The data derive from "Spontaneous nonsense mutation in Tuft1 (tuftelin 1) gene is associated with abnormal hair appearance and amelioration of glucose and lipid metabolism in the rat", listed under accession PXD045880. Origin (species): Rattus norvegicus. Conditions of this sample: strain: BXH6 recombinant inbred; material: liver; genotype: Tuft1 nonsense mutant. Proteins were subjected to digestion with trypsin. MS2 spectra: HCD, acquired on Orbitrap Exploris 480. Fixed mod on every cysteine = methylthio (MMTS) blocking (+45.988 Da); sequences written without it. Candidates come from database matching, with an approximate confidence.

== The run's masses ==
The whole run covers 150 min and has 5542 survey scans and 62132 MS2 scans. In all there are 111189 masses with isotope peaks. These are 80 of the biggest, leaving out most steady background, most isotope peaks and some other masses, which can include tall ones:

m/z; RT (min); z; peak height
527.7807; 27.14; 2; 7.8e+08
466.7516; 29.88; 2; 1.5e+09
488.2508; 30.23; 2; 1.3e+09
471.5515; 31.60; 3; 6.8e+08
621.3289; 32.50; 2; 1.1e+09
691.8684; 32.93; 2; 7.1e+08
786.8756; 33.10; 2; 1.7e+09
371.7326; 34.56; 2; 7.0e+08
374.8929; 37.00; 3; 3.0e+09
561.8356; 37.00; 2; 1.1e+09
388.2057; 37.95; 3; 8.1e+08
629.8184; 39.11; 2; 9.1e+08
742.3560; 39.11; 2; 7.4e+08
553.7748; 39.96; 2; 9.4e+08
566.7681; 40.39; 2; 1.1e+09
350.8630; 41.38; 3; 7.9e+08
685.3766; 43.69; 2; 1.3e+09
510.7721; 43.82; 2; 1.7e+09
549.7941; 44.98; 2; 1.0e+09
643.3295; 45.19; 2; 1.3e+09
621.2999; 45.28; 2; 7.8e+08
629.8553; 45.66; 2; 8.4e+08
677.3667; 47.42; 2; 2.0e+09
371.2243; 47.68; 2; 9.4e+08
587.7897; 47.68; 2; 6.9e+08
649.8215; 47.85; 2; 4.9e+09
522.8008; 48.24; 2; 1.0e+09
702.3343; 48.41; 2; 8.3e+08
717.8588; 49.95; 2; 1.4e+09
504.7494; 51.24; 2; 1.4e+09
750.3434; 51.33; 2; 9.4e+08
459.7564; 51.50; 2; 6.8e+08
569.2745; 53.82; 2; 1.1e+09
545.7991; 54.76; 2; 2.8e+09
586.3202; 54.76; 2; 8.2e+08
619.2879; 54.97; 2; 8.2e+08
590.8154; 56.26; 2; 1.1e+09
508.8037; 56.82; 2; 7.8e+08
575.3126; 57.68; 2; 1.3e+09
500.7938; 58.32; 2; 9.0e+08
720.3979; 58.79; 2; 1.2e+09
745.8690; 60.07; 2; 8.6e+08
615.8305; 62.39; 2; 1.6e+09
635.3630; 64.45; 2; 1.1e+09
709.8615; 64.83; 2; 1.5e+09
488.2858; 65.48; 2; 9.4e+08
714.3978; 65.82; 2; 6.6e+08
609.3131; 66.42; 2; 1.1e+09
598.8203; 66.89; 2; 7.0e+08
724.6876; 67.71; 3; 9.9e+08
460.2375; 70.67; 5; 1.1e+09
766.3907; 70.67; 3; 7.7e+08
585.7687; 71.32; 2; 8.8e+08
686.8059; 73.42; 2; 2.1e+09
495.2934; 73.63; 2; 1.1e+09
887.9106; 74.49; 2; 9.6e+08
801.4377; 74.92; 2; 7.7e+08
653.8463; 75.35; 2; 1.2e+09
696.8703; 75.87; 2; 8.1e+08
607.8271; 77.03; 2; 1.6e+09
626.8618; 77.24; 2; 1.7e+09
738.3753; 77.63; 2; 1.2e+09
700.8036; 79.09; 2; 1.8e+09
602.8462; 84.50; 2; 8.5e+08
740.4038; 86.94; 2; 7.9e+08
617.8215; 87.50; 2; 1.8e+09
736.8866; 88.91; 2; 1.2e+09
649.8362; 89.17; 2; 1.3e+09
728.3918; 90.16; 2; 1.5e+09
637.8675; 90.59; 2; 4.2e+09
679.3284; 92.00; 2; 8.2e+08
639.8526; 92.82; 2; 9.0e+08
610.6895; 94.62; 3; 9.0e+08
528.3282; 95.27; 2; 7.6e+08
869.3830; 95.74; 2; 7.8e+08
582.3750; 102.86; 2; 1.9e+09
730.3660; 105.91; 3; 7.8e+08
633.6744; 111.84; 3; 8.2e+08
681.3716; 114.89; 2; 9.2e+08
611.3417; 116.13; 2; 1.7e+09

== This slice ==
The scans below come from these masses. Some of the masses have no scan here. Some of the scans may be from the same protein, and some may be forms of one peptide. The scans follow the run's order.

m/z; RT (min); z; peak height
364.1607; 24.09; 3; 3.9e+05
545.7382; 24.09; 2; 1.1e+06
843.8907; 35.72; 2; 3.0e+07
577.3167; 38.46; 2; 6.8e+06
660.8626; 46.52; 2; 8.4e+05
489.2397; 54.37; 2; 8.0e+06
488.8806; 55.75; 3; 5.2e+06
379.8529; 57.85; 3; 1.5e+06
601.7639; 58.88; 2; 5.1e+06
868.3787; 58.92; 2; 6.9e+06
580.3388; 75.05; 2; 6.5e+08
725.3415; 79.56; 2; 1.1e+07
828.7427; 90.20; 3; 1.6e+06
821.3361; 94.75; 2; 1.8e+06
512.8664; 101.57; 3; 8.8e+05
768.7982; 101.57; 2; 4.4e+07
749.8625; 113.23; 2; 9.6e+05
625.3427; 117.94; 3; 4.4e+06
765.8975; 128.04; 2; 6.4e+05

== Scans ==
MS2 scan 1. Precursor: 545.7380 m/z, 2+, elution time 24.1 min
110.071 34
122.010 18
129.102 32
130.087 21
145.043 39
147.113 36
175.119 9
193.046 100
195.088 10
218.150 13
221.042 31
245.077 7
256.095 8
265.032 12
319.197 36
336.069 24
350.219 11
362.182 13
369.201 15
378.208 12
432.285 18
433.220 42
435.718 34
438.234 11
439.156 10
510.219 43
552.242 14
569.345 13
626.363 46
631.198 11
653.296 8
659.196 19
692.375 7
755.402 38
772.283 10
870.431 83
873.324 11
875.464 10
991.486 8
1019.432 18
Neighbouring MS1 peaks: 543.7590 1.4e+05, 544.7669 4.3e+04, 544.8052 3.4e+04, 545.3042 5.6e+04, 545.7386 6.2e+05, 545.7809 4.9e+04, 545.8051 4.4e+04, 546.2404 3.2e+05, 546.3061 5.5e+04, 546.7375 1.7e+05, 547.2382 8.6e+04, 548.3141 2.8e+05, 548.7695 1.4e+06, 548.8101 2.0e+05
Proposed peptide: ACDEGHITAK
Probability: 0.99
Peak assignments: imm(H) = 110.071, y1-18 = 129.102, y1-17 = 130.087, y1 = 147.113, a2 = 193.046, int GH = 195.088, y2 = 218.150, b2 = 221.042, int DE = 245.077, int CD = 265.032, y3 = 319.197, b3 = 336.069, y7-18^2 = 369.201, y7^2 = 378.208, y4 = 432.285, y8^2 = 435.718, int DEGH = 439.156, y9^2 = 510.219, y5 = 569.345, y6 = 626.363, a6 = 631.198, b6 = 659.196, y7 = 755.402, b7 = 772.283, y8 = 870.431, b8 = 873.324, y9 = 1019.432

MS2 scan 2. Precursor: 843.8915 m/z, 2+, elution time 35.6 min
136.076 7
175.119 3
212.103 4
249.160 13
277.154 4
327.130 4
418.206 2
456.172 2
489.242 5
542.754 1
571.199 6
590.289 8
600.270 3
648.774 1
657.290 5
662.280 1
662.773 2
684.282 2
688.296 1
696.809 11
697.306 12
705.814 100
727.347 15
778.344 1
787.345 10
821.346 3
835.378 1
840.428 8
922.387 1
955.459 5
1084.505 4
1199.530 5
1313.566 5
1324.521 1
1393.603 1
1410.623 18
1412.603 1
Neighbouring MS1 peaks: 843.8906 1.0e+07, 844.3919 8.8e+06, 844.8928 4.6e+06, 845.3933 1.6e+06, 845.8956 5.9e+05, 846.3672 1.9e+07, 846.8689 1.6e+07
Proposed peptide: LYPNDEDIHTANER
Probability: 0.99
Peak assignments: imm(Y) = 136.076, y1 = 175.119, int PN = 212.103, a2 = 249.160, b2 = 277.154, int PND = 327.130, y3 = 418.206, int PNDE = 456.172, y4 = 489.242, y9^2 = 542.754, int PNDED = 571.199, y5 = 590.289, y10^2 = 600.270, y11-17^2 = 648.774, y11^2 = 657.290, int PNDEDI = 684.282, y12-18^2 = 696.809, y12-17^2 = 697.306, y12^2 = 705.814, y6 = 727.347, y13-18^2 = 778.344, y13^2 = 787.345, p-17^2 = 835.378, y7 = 840.428, y8 = 955.459, y9 = 1084.505, y10 = 1199.530, y11 = 1313.566, y12-17 = 1393.603, y12 = 1410.623

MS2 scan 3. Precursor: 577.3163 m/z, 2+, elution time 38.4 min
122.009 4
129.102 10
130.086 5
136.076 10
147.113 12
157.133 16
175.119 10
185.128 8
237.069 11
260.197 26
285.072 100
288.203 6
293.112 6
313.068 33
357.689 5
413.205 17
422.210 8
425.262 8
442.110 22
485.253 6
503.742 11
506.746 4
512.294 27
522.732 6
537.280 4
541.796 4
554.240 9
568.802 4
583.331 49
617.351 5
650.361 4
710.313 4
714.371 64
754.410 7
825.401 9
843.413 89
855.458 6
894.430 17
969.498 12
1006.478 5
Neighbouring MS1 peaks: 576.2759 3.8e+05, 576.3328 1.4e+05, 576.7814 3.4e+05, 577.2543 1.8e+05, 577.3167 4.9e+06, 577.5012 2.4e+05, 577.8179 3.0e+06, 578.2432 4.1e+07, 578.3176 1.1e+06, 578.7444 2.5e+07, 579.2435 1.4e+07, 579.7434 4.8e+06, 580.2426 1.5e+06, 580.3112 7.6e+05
Proposed peptide: ALNTHIEDLK
Probability: 0.99
Peak assignments: y1-18 = 129.102, y1-17 = 130.086, y1 = 147.113, a2 = 157.133, b2 = 185.128, y2 = 260.197, y8^2 = 485.253, b5 = 537.280, y9^2 = 541.796, p-17^2 = 568.802, y5 = 617.351, b6 = 650.361, y6 = 754.410, y7 = 855.458, b8 = 894.430, y8 = 969.498
Probably mixed in: CYEMASHLR, charge 2, m/z 578.24; its peaks: y1 = 175.119, y2 = 288.203, b2 = 313.068, y3 = 425.262, b3 = 442.110, y4 = 512.294, y5 = 583.331, y6 = 714.371, y7 = 843.413, y8 = 1006.478

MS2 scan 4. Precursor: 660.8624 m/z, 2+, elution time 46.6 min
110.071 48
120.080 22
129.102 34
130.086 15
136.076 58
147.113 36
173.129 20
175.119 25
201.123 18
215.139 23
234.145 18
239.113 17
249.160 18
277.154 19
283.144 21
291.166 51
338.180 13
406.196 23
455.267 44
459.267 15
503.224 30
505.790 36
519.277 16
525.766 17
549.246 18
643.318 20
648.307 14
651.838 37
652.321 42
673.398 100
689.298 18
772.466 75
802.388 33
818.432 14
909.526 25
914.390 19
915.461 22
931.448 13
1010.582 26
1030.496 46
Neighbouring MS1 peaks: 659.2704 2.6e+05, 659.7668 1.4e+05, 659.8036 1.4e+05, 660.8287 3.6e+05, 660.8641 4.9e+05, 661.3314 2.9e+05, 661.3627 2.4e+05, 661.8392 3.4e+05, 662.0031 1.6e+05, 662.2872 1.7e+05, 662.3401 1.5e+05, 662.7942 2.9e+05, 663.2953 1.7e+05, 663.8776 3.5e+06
Proposed peptide: FYTHVTIVGQR
Probability: 0.99
Peak assignments: imm(H) = 110.071, imm(F) = 120.080, imm(Y) = 136.076, int VT-28 = 173.129, y1 = 175.119, int VT = 201.123, int TI = 215.139, int TH = 239.113, a2 = 283.144, int THV = 338.180, y8^2 = 455.267, y4 = 459.267, y9^2 = 505.790, b4 = 549.246, b5 = 648.307, y6 = 673.398, y7 = 772.466, y8 = 909.526, y9 = 1010.582

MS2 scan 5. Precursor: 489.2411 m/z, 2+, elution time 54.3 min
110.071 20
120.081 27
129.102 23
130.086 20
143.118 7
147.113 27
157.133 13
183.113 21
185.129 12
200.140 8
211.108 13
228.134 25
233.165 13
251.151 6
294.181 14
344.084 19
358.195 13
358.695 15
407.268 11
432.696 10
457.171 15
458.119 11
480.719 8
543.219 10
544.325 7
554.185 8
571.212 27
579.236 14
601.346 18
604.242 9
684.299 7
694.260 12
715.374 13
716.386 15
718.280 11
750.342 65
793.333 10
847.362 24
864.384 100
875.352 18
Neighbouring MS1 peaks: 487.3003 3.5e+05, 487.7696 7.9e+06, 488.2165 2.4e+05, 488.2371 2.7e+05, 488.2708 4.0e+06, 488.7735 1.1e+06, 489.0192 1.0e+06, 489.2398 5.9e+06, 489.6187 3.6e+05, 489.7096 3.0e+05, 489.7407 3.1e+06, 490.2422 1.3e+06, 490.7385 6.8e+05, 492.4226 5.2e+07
Proposed peptide: INCGHLFK
Probability: 0.99
Peak assignments: imm(H) = 110.071, imm(F) = 120.081, y1-18 = 129.102, y1-17 = 130.086, y1 = 147.113, a2 = 200.140, b2-17 = 211.108, b2 = 228.134, int HL = 251.151, y2 = 294.181, int CGH = 344.084, y3 = 407.268, y7^2 = 432.696, int CGHL = 457.171, a5 = 543.219, y4 = 544.325, b5-17 = 554.185, b5 = 571.212, y5 = 601.346, b6 = 684.299, y6 = 750.342, y7-17 = 847.362, y7 = 864.384

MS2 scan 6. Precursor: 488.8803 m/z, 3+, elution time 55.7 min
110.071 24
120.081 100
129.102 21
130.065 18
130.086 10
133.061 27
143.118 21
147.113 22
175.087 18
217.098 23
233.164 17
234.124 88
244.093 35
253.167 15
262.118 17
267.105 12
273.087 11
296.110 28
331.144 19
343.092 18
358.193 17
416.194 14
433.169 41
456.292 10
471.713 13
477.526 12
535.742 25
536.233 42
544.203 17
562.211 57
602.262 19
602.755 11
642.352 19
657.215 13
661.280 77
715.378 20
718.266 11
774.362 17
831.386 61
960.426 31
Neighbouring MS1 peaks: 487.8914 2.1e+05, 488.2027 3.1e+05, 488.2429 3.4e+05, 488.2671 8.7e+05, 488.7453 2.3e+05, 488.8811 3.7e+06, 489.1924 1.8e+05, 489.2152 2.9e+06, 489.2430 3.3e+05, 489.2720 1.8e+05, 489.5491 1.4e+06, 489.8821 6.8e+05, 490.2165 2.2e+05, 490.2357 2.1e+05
Proposed peptide: NFDQEGLVEHCK
Probability: 0.99
Peak assignments: imm(H) = 110.071, imm(F) = 120.081, y1-18 = 129.102, y1-17 = 130.086, y1 = 147.113, a2 = 234.124, int DQ = 244.093, b2 = 262.118, y2 = 296.110, y5^2 = 331.144, y7^2 = 416.194, y3 = 433.169, y8-18^2 = 471.713, y9-18^2 = 535.742, y9-17^2 = 536.233, y4-18 = 544.203, y4 = 562.211, y10^2 = 602.262, y5 = 661.280, y6 = 774.362, y7 = 831.386, y8 = 960.426

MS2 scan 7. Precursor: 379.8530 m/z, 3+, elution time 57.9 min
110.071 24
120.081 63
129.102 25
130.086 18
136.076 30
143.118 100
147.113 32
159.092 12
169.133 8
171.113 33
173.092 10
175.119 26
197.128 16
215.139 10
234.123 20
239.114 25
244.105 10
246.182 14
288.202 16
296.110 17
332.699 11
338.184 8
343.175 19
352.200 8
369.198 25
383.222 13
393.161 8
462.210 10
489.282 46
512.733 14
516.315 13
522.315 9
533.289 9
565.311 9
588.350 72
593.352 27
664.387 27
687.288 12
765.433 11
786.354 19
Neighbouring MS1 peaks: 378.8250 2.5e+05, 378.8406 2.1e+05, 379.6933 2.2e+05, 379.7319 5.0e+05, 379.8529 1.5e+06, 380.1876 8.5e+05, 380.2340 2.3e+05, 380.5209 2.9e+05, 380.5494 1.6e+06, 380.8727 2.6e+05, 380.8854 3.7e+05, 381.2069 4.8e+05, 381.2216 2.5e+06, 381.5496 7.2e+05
Proposed peptide: LTHVYDLCK
Probability: 0.99
Peak assignments: imm(H) = 110.071, y1-18 = 129.102, y1-17 = 130.086, imm(Y) = 136.076, y1 = 147.113, b2-18 = 197.128, b2 = 215.139, y2 = 296.110, int THV = 338.184, b3 = 352.200, y7^2 = 462.210, y8^2 = 512.733, y5 = 687.288, y6 = 786.354

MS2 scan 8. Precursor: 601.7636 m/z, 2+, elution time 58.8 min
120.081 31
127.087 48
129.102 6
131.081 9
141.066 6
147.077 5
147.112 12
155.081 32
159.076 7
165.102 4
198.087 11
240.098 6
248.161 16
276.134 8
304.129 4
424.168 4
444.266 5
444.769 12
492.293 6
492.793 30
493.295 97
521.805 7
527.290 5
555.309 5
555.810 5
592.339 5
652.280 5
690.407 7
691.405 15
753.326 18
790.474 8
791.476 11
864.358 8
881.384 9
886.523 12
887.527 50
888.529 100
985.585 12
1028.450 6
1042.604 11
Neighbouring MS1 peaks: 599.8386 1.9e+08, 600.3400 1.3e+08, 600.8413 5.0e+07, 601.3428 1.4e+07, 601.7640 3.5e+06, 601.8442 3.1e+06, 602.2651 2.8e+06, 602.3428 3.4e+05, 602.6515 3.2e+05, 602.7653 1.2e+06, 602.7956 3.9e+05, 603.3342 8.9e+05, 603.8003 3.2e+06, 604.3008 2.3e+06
Proposed peptide: SSFQTDLCQK
Probability: 0.99
Peak assignments: imm(F) = 120.081, y1-18 = 129.102, a2 = 147.077, y1 = 147.112, b3-18 = 304.129, y3 = 424.168, y5 = 652.280, y6 = 753.326, y7-17 = 864.358, y7 = 881.384, y8 = 1028.450

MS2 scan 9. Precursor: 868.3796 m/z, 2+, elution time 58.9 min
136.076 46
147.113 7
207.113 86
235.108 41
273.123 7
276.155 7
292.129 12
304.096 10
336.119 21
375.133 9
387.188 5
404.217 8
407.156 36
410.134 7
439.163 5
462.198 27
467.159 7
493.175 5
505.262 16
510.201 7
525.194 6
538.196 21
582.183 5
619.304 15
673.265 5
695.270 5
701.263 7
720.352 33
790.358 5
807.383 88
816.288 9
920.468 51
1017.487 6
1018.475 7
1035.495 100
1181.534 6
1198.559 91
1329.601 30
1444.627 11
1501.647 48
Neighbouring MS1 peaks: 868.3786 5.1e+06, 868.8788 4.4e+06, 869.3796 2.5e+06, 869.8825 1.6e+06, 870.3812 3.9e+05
Proposed peptide: AYGDMYDLSTNTQEK
Probability: 0.99
Peak assignments: imm(Y) = 136.076, y1 = 147.113, a2 = 207.113, b2 = 235.108, y2 = 276.155, b3 = 292.129, int GDM = 304.096, int YGD = 336.119, y3-17 = 387.188, y3 = 404.217, b4 = 407.156, int YGDM = 467.159, y4 = 505.262, a5 = 510.201, b5 = 538.196, y5 = 619.304, a6 = 673.265, b6 = 701.263, y6 = 720.352, y7-17 = 790.358, y7 = 807.383, b7 = 816.288, y8 = 920.468, y9-18 = 1017.487, y9-17 = 1018.475, y9 = 1035.495, y10-17 = 1181.534, y10 = 1198.559, y11 = 1329.601, y12 = 1444.627, y13 = 1501.647

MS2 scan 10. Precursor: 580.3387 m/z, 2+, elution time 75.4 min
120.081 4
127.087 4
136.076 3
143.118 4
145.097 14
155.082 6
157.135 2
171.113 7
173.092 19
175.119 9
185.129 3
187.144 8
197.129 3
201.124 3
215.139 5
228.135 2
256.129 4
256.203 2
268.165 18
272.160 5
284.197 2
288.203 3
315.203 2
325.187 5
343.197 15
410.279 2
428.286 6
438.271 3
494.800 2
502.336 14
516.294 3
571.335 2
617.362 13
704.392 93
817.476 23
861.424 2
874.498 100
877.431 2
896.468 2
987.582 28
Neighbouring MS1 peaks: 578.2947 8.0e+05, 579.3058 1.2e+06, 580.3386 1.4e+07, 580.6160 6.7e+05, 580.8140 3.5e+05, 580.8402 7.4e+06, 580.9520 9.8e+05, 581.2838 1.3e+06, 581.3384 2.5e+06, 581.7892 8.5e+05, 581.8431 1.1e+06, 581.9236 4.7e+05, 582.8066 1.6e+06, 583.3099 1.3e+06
Proposed peptide: ATLGISDTLIR
Probability: 0.99
Peak assignments: int LG-28 = 143.118, a2 = 145.097, b2-18 = 155.082, int LG = 171.113, b2 = 173.092, y1 = 175.119, int TL-28 = 187.144, int TL-18 = 197.129, int IS = 201.124, int TL = 215.139, b3-18 = 268.165, int TLG = 272.160, int LGI = 284.197, y2 = 288.203, a4 = 315.203, b4-18 = 325.187, b4 = 343.197, b5-18 = 438.271, y4 = 502.336, p-18^2 = 571.335, y5 = 617.362, y6 = 704.392, y7 = 817.476, y8 = 874.498, y9 = 987.582

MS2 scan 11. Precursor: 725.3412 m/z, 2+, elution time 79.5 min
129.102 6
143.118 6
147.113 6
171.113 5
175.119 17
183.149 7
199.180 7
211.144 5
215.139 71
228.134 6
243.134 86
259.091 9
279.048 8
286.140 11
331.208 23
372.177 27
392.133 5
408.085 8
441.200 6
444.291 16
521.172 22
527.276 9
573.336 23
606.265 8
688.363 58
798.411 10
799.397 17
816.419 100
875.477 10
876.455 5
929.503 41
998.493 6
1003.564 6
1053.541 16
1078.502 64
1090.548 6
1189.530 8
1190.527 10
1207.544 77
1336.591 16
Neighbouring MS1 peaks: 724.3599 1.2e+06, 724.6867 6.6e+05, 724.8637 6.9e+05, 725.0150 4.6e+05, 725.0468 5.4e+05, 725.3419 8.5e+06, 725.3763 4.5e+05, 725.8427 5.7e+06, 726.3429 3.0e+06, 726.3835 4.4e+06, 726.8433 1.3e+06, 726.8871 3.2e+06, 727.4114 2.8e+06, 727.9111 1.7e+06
Proposed peptide: LEECIQDELGVR
Probability: 0.99
Peak assignments: int LG-28 = 143.118, int LG = 171.113, y1 = 175.119, a2 = 215.139, b2 = 243.134, int EE = 259.091, int EC = 279.048, y3 = 331.208, b3 = 372.177, int ECI = 392.133, y4 = 444.291, b4 = 521.172, y5 = 573.336, y6 = 688.363, y7-18 = 798.411, y7-17 = 799.397, y7 = 816.419, y8 = 929.503, y9 = 1078.502, y10-18 = 1189.530, y10-17 = 1190.527, y10 = 1207.544, y11 = 1336.591

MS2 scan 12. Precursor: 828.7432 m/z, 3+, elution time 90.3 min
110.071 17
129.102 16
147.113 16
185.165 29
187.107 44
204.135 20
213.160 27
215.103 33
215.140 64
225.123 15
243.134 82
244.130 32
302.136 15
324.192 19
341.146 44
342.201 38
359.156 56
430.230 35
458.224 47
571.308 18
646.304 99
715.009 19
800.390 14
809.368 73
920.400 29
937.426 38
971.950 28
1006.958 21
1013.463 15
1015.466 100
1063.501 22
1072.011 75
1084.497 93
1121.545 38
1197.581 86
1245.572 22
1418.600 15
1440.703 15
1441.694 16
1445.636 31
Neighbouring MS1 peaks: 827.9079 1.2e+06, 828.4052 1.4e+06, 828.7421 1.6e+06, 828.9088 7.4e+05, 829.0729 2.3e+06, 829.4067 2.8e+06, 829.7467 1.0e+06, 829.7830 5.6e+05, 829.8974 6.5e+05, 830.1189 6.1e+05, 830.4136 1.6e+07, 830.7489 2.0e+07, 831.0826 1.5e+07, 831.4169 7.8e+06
Proposed peptide: ELVLSNNDFHEAGIHTLCQGLK
Probability: 0.90
Peak assignments: imm(H) = 110.071, y1-18 = 129.102, y1 = 147.113, int LV-28 = 185.165, int LV = 213.160, a2 = 215.140, b2-18 = 225.123, b2 = 243.134, b3-18 = 324.192, b3 = 342.201, y19^3 = 715.009, y14^2 = 800.390, y17^2 = 971.950, y18-17^2 = 1006.958, y18^2 = 1015.466, y19-17^2 = 1063.501, y19^2 = 1072.011, b19^2 = 1084.497, y20^2 = 1121.545
Probably mixed in: DVSGVLFQYPDTEGK, charge 2, m/z 827.90; its peaks: y2 = 204.135, b2 = 215.103, b3 = 302.136, b4 = 359.156, b5 = 458.224, b6 = 571.308, y6 = 646.304, y7 = 809.368, y8 = 937.426, y10 = 1197.581, y13 = 1440.703

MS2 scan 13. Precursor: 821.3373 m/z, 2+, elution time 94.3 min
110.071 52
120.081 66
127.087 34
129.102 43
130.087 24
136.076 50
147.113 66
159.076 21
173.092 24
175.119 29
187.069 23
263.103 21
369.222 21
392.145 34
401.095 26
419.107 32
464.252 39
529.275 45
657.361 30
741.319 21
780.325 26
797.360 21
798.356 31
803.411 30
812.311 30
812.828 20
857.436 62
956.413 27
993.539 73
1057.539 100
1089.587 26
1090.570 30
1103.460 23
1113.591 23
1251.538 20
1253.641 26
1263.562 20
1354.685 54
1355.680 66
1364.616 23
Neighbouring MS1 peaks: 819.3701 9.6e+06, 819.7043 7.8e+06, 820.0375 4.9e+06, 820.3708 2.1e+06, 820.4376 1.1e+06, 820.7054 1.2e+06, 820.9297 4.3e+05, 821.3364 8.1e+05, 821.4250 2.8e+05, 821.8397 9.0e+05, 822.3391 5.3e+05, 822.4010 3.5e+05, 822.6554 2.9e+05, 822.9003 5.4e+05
Proposed peptide: QCTGCPGM[Oxidation]VSFYIK
Probability: 0.90
Peak assignments: imm(F) = 120.081, y1-18 = 129.102, y1-17 = 130.087, imm(Y) = 136.076, y1 = 147.113, b4-17 = 419.107, y9^2 = 529.275, y5 = 657.361, p-17^2 = 812.828, y9-64 = 993.539, y9 = 1057.539, y11 = 1263.562, y12 = 1364.616

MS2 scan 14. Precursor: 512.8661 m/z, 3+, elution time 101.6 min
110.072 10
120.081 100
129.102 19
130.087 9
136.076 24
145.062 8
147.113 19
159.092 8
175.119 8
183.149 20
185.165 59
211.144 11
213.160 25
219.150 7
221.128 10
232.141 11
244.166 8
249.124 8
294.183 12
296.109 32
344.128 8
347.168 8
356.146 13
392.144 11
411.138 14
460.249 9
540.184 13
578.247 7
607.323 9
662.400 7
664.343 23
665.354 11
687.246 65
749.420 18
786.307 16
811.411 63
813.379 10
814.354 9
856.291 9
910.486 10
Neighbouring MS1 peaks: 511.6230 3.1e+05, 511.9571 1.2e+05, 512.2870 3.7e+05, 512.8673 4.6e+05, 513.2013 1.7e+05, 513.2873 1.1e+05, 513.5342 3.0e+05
Proposed peptide: GSNTCELVFEDCK
Probability: 0.99
Peak assignments: imm(F) = 120.081, y1-18 = 129.102, y1-17 = 130.087, b2 = 145.062, y1 = 147.113, y2 = 296.109, y5^2 = 344.128, int FED = 392.144, y3 = 411.138, y4 = 540.184, y5 = 687.246, y6 = 786.307

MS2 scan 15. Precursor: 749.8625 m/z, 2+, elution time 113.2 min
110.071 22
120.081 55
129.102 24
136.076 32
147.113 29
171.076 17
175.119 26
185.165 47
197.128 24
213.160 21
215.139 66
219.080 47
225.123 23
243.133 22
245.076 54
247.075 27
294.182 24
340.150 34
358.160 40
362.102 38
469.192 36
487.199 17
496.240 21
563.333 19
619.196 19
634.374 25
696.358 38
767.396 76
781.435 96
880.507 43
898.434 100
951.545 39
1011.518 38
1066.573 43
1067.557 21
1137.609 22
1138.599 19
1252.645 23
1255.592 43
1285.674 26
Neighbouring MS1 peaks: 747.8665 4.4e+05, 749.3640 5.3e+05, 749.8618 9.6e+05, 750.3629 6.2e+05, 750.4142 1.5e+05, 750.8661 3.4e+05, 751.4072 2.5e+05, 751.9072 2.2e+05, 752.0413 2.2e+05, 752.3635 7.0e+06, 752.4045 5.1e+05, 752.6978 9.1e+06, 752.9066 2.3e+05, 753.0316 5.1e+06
Proposed peptide: DMDADAVFAFQLR
Probability: 0.90
Peak assignments: imm(F) = 120.081, y1 = 175.119, a2 = 219.080, b2 = 247.075, b3 = 362.102, y4 = 563.333, b6 = 619.196, y5 = 634.374, y6 = 781.435, y7 = 880.507, y8 = 951.545, y9 = 1066.573, y10 = 1137.609, y11 = 1252.645
Probably mixed in: ELDELMASLSDFK, charge 2, m/z 749.36; its peaks: y1 = 147.113, b2 = 243.133, y2 = 294.182, b3 = 358.160, y4 = 496.240, y6 = 696.358, y7 = 767.396, y8 = 898.434, y9 = 1011.518, y11 = 1255.592

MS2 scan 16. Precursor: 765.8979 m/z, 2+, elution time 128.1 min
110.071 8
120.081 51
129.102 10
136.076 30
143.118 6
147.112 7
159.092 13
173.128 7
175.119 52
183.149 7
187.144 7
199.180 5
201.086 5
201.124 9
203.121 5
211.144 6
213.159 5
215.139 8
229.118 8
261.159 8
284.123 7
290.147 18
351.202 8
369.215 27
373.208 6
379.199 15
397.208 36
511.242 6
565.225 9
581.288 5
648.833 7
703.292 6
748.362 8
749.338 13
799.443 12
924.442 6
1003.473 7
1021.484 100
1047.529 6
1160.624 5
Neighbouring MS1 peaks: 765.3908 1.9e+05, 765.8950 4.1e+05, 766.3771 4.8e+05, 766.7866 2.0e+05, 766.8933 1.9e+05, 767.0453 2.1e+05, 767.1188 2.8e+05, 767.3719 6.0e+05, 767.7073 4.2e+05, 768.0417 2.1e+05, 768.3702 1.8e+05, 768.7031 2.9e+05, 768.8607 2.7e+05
Proposed peptide: [Gln->pyro-Glu]-QATLIPDDIFDATK
Probability: 0.90
Peak assignments: imm(F) = 120.081, y1-18 = 129.102, y1 = 147.112, int IP-28 = 183.149, int TL-28 = 187.144, int DI-28 = 201.124, int IP = 211.144, int TL = 215.139, int DI = 229.118, int IF = 261.159, b3 = 284.123, a4 = 369.215, b4-18 = 379.199, b4 = 397.208, y9^2 = 511.242, y5 = 581.288, int PDDIFD = 703.292, y8 = 924.442, y9-18 = 1003.473, y9 = 1021.484

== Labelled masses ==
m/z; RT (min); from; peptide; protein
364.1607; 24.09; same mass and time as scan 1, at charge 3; ACDEGHITAK; Ivd
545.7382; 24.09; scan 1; ACDEGHITAK; Ivd
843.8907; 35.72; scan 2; LYPNDEDIHTANER; Asl
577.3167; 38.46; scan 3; ALNTHIEDLK; Rmdn2
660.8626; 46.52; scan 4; FYTHVTIVGQR; Slc43a1
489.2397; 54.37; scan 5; INCGHLFK; Rmdn2
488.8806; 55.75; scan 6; NFDQEGLVEHCK; Rnf114
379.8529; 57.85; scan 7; LTHVYDLCK; Polr2a
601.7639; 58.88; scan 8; SSFQTDLCQK; Slco2a1
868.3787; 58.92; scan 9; AYGDMYDLSTNTQEK; Rmdn2
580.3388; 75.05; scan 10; ATLGISDTLIR; Cth
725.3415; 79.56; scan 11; LEECIQDELGVR; Rmdn2
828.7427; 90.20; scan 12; ELVLSNNDFHEAGIHTLCQGLK; Rnh1
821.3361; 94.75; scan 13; QCTGCPGM[Oxidation]VSFYIK; Cth
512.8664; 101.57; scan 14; GSNTCELVFEDCK; Ivd
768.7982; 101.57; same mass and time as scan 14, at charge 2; GSNTCELVFEDCK; Ivd
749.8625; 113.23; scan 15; DMDADAVFAFQLR; Papss2
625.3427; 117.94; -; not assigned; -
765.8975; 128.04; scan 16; [Gln->pyro-Glu]-QATLIPDDIFDATK; Lrrc40

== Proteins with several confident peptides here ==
- Scans 1 and 14: 2 peptides of Isovaleryl-CoA dehydrogenase, mitochondrial (Ivd, P12007). These scans cover residues 248-260 and 347-356 of its 424 residues.
- Scans 3, 5, 9 and 11: 4 peptides of Regulator of microtubule dynamics protein 2 (Rmdn2, Q498D5). These scans cover residues 103-114, 171-180, 225-239 and 284-291 of its 412 residues.
- Scans 10 and 13: 2 peptides of Cystathionine gamma-lyase (Cth, P18757). These scans cover residues 305-318 and 364-374 of its 398 residues.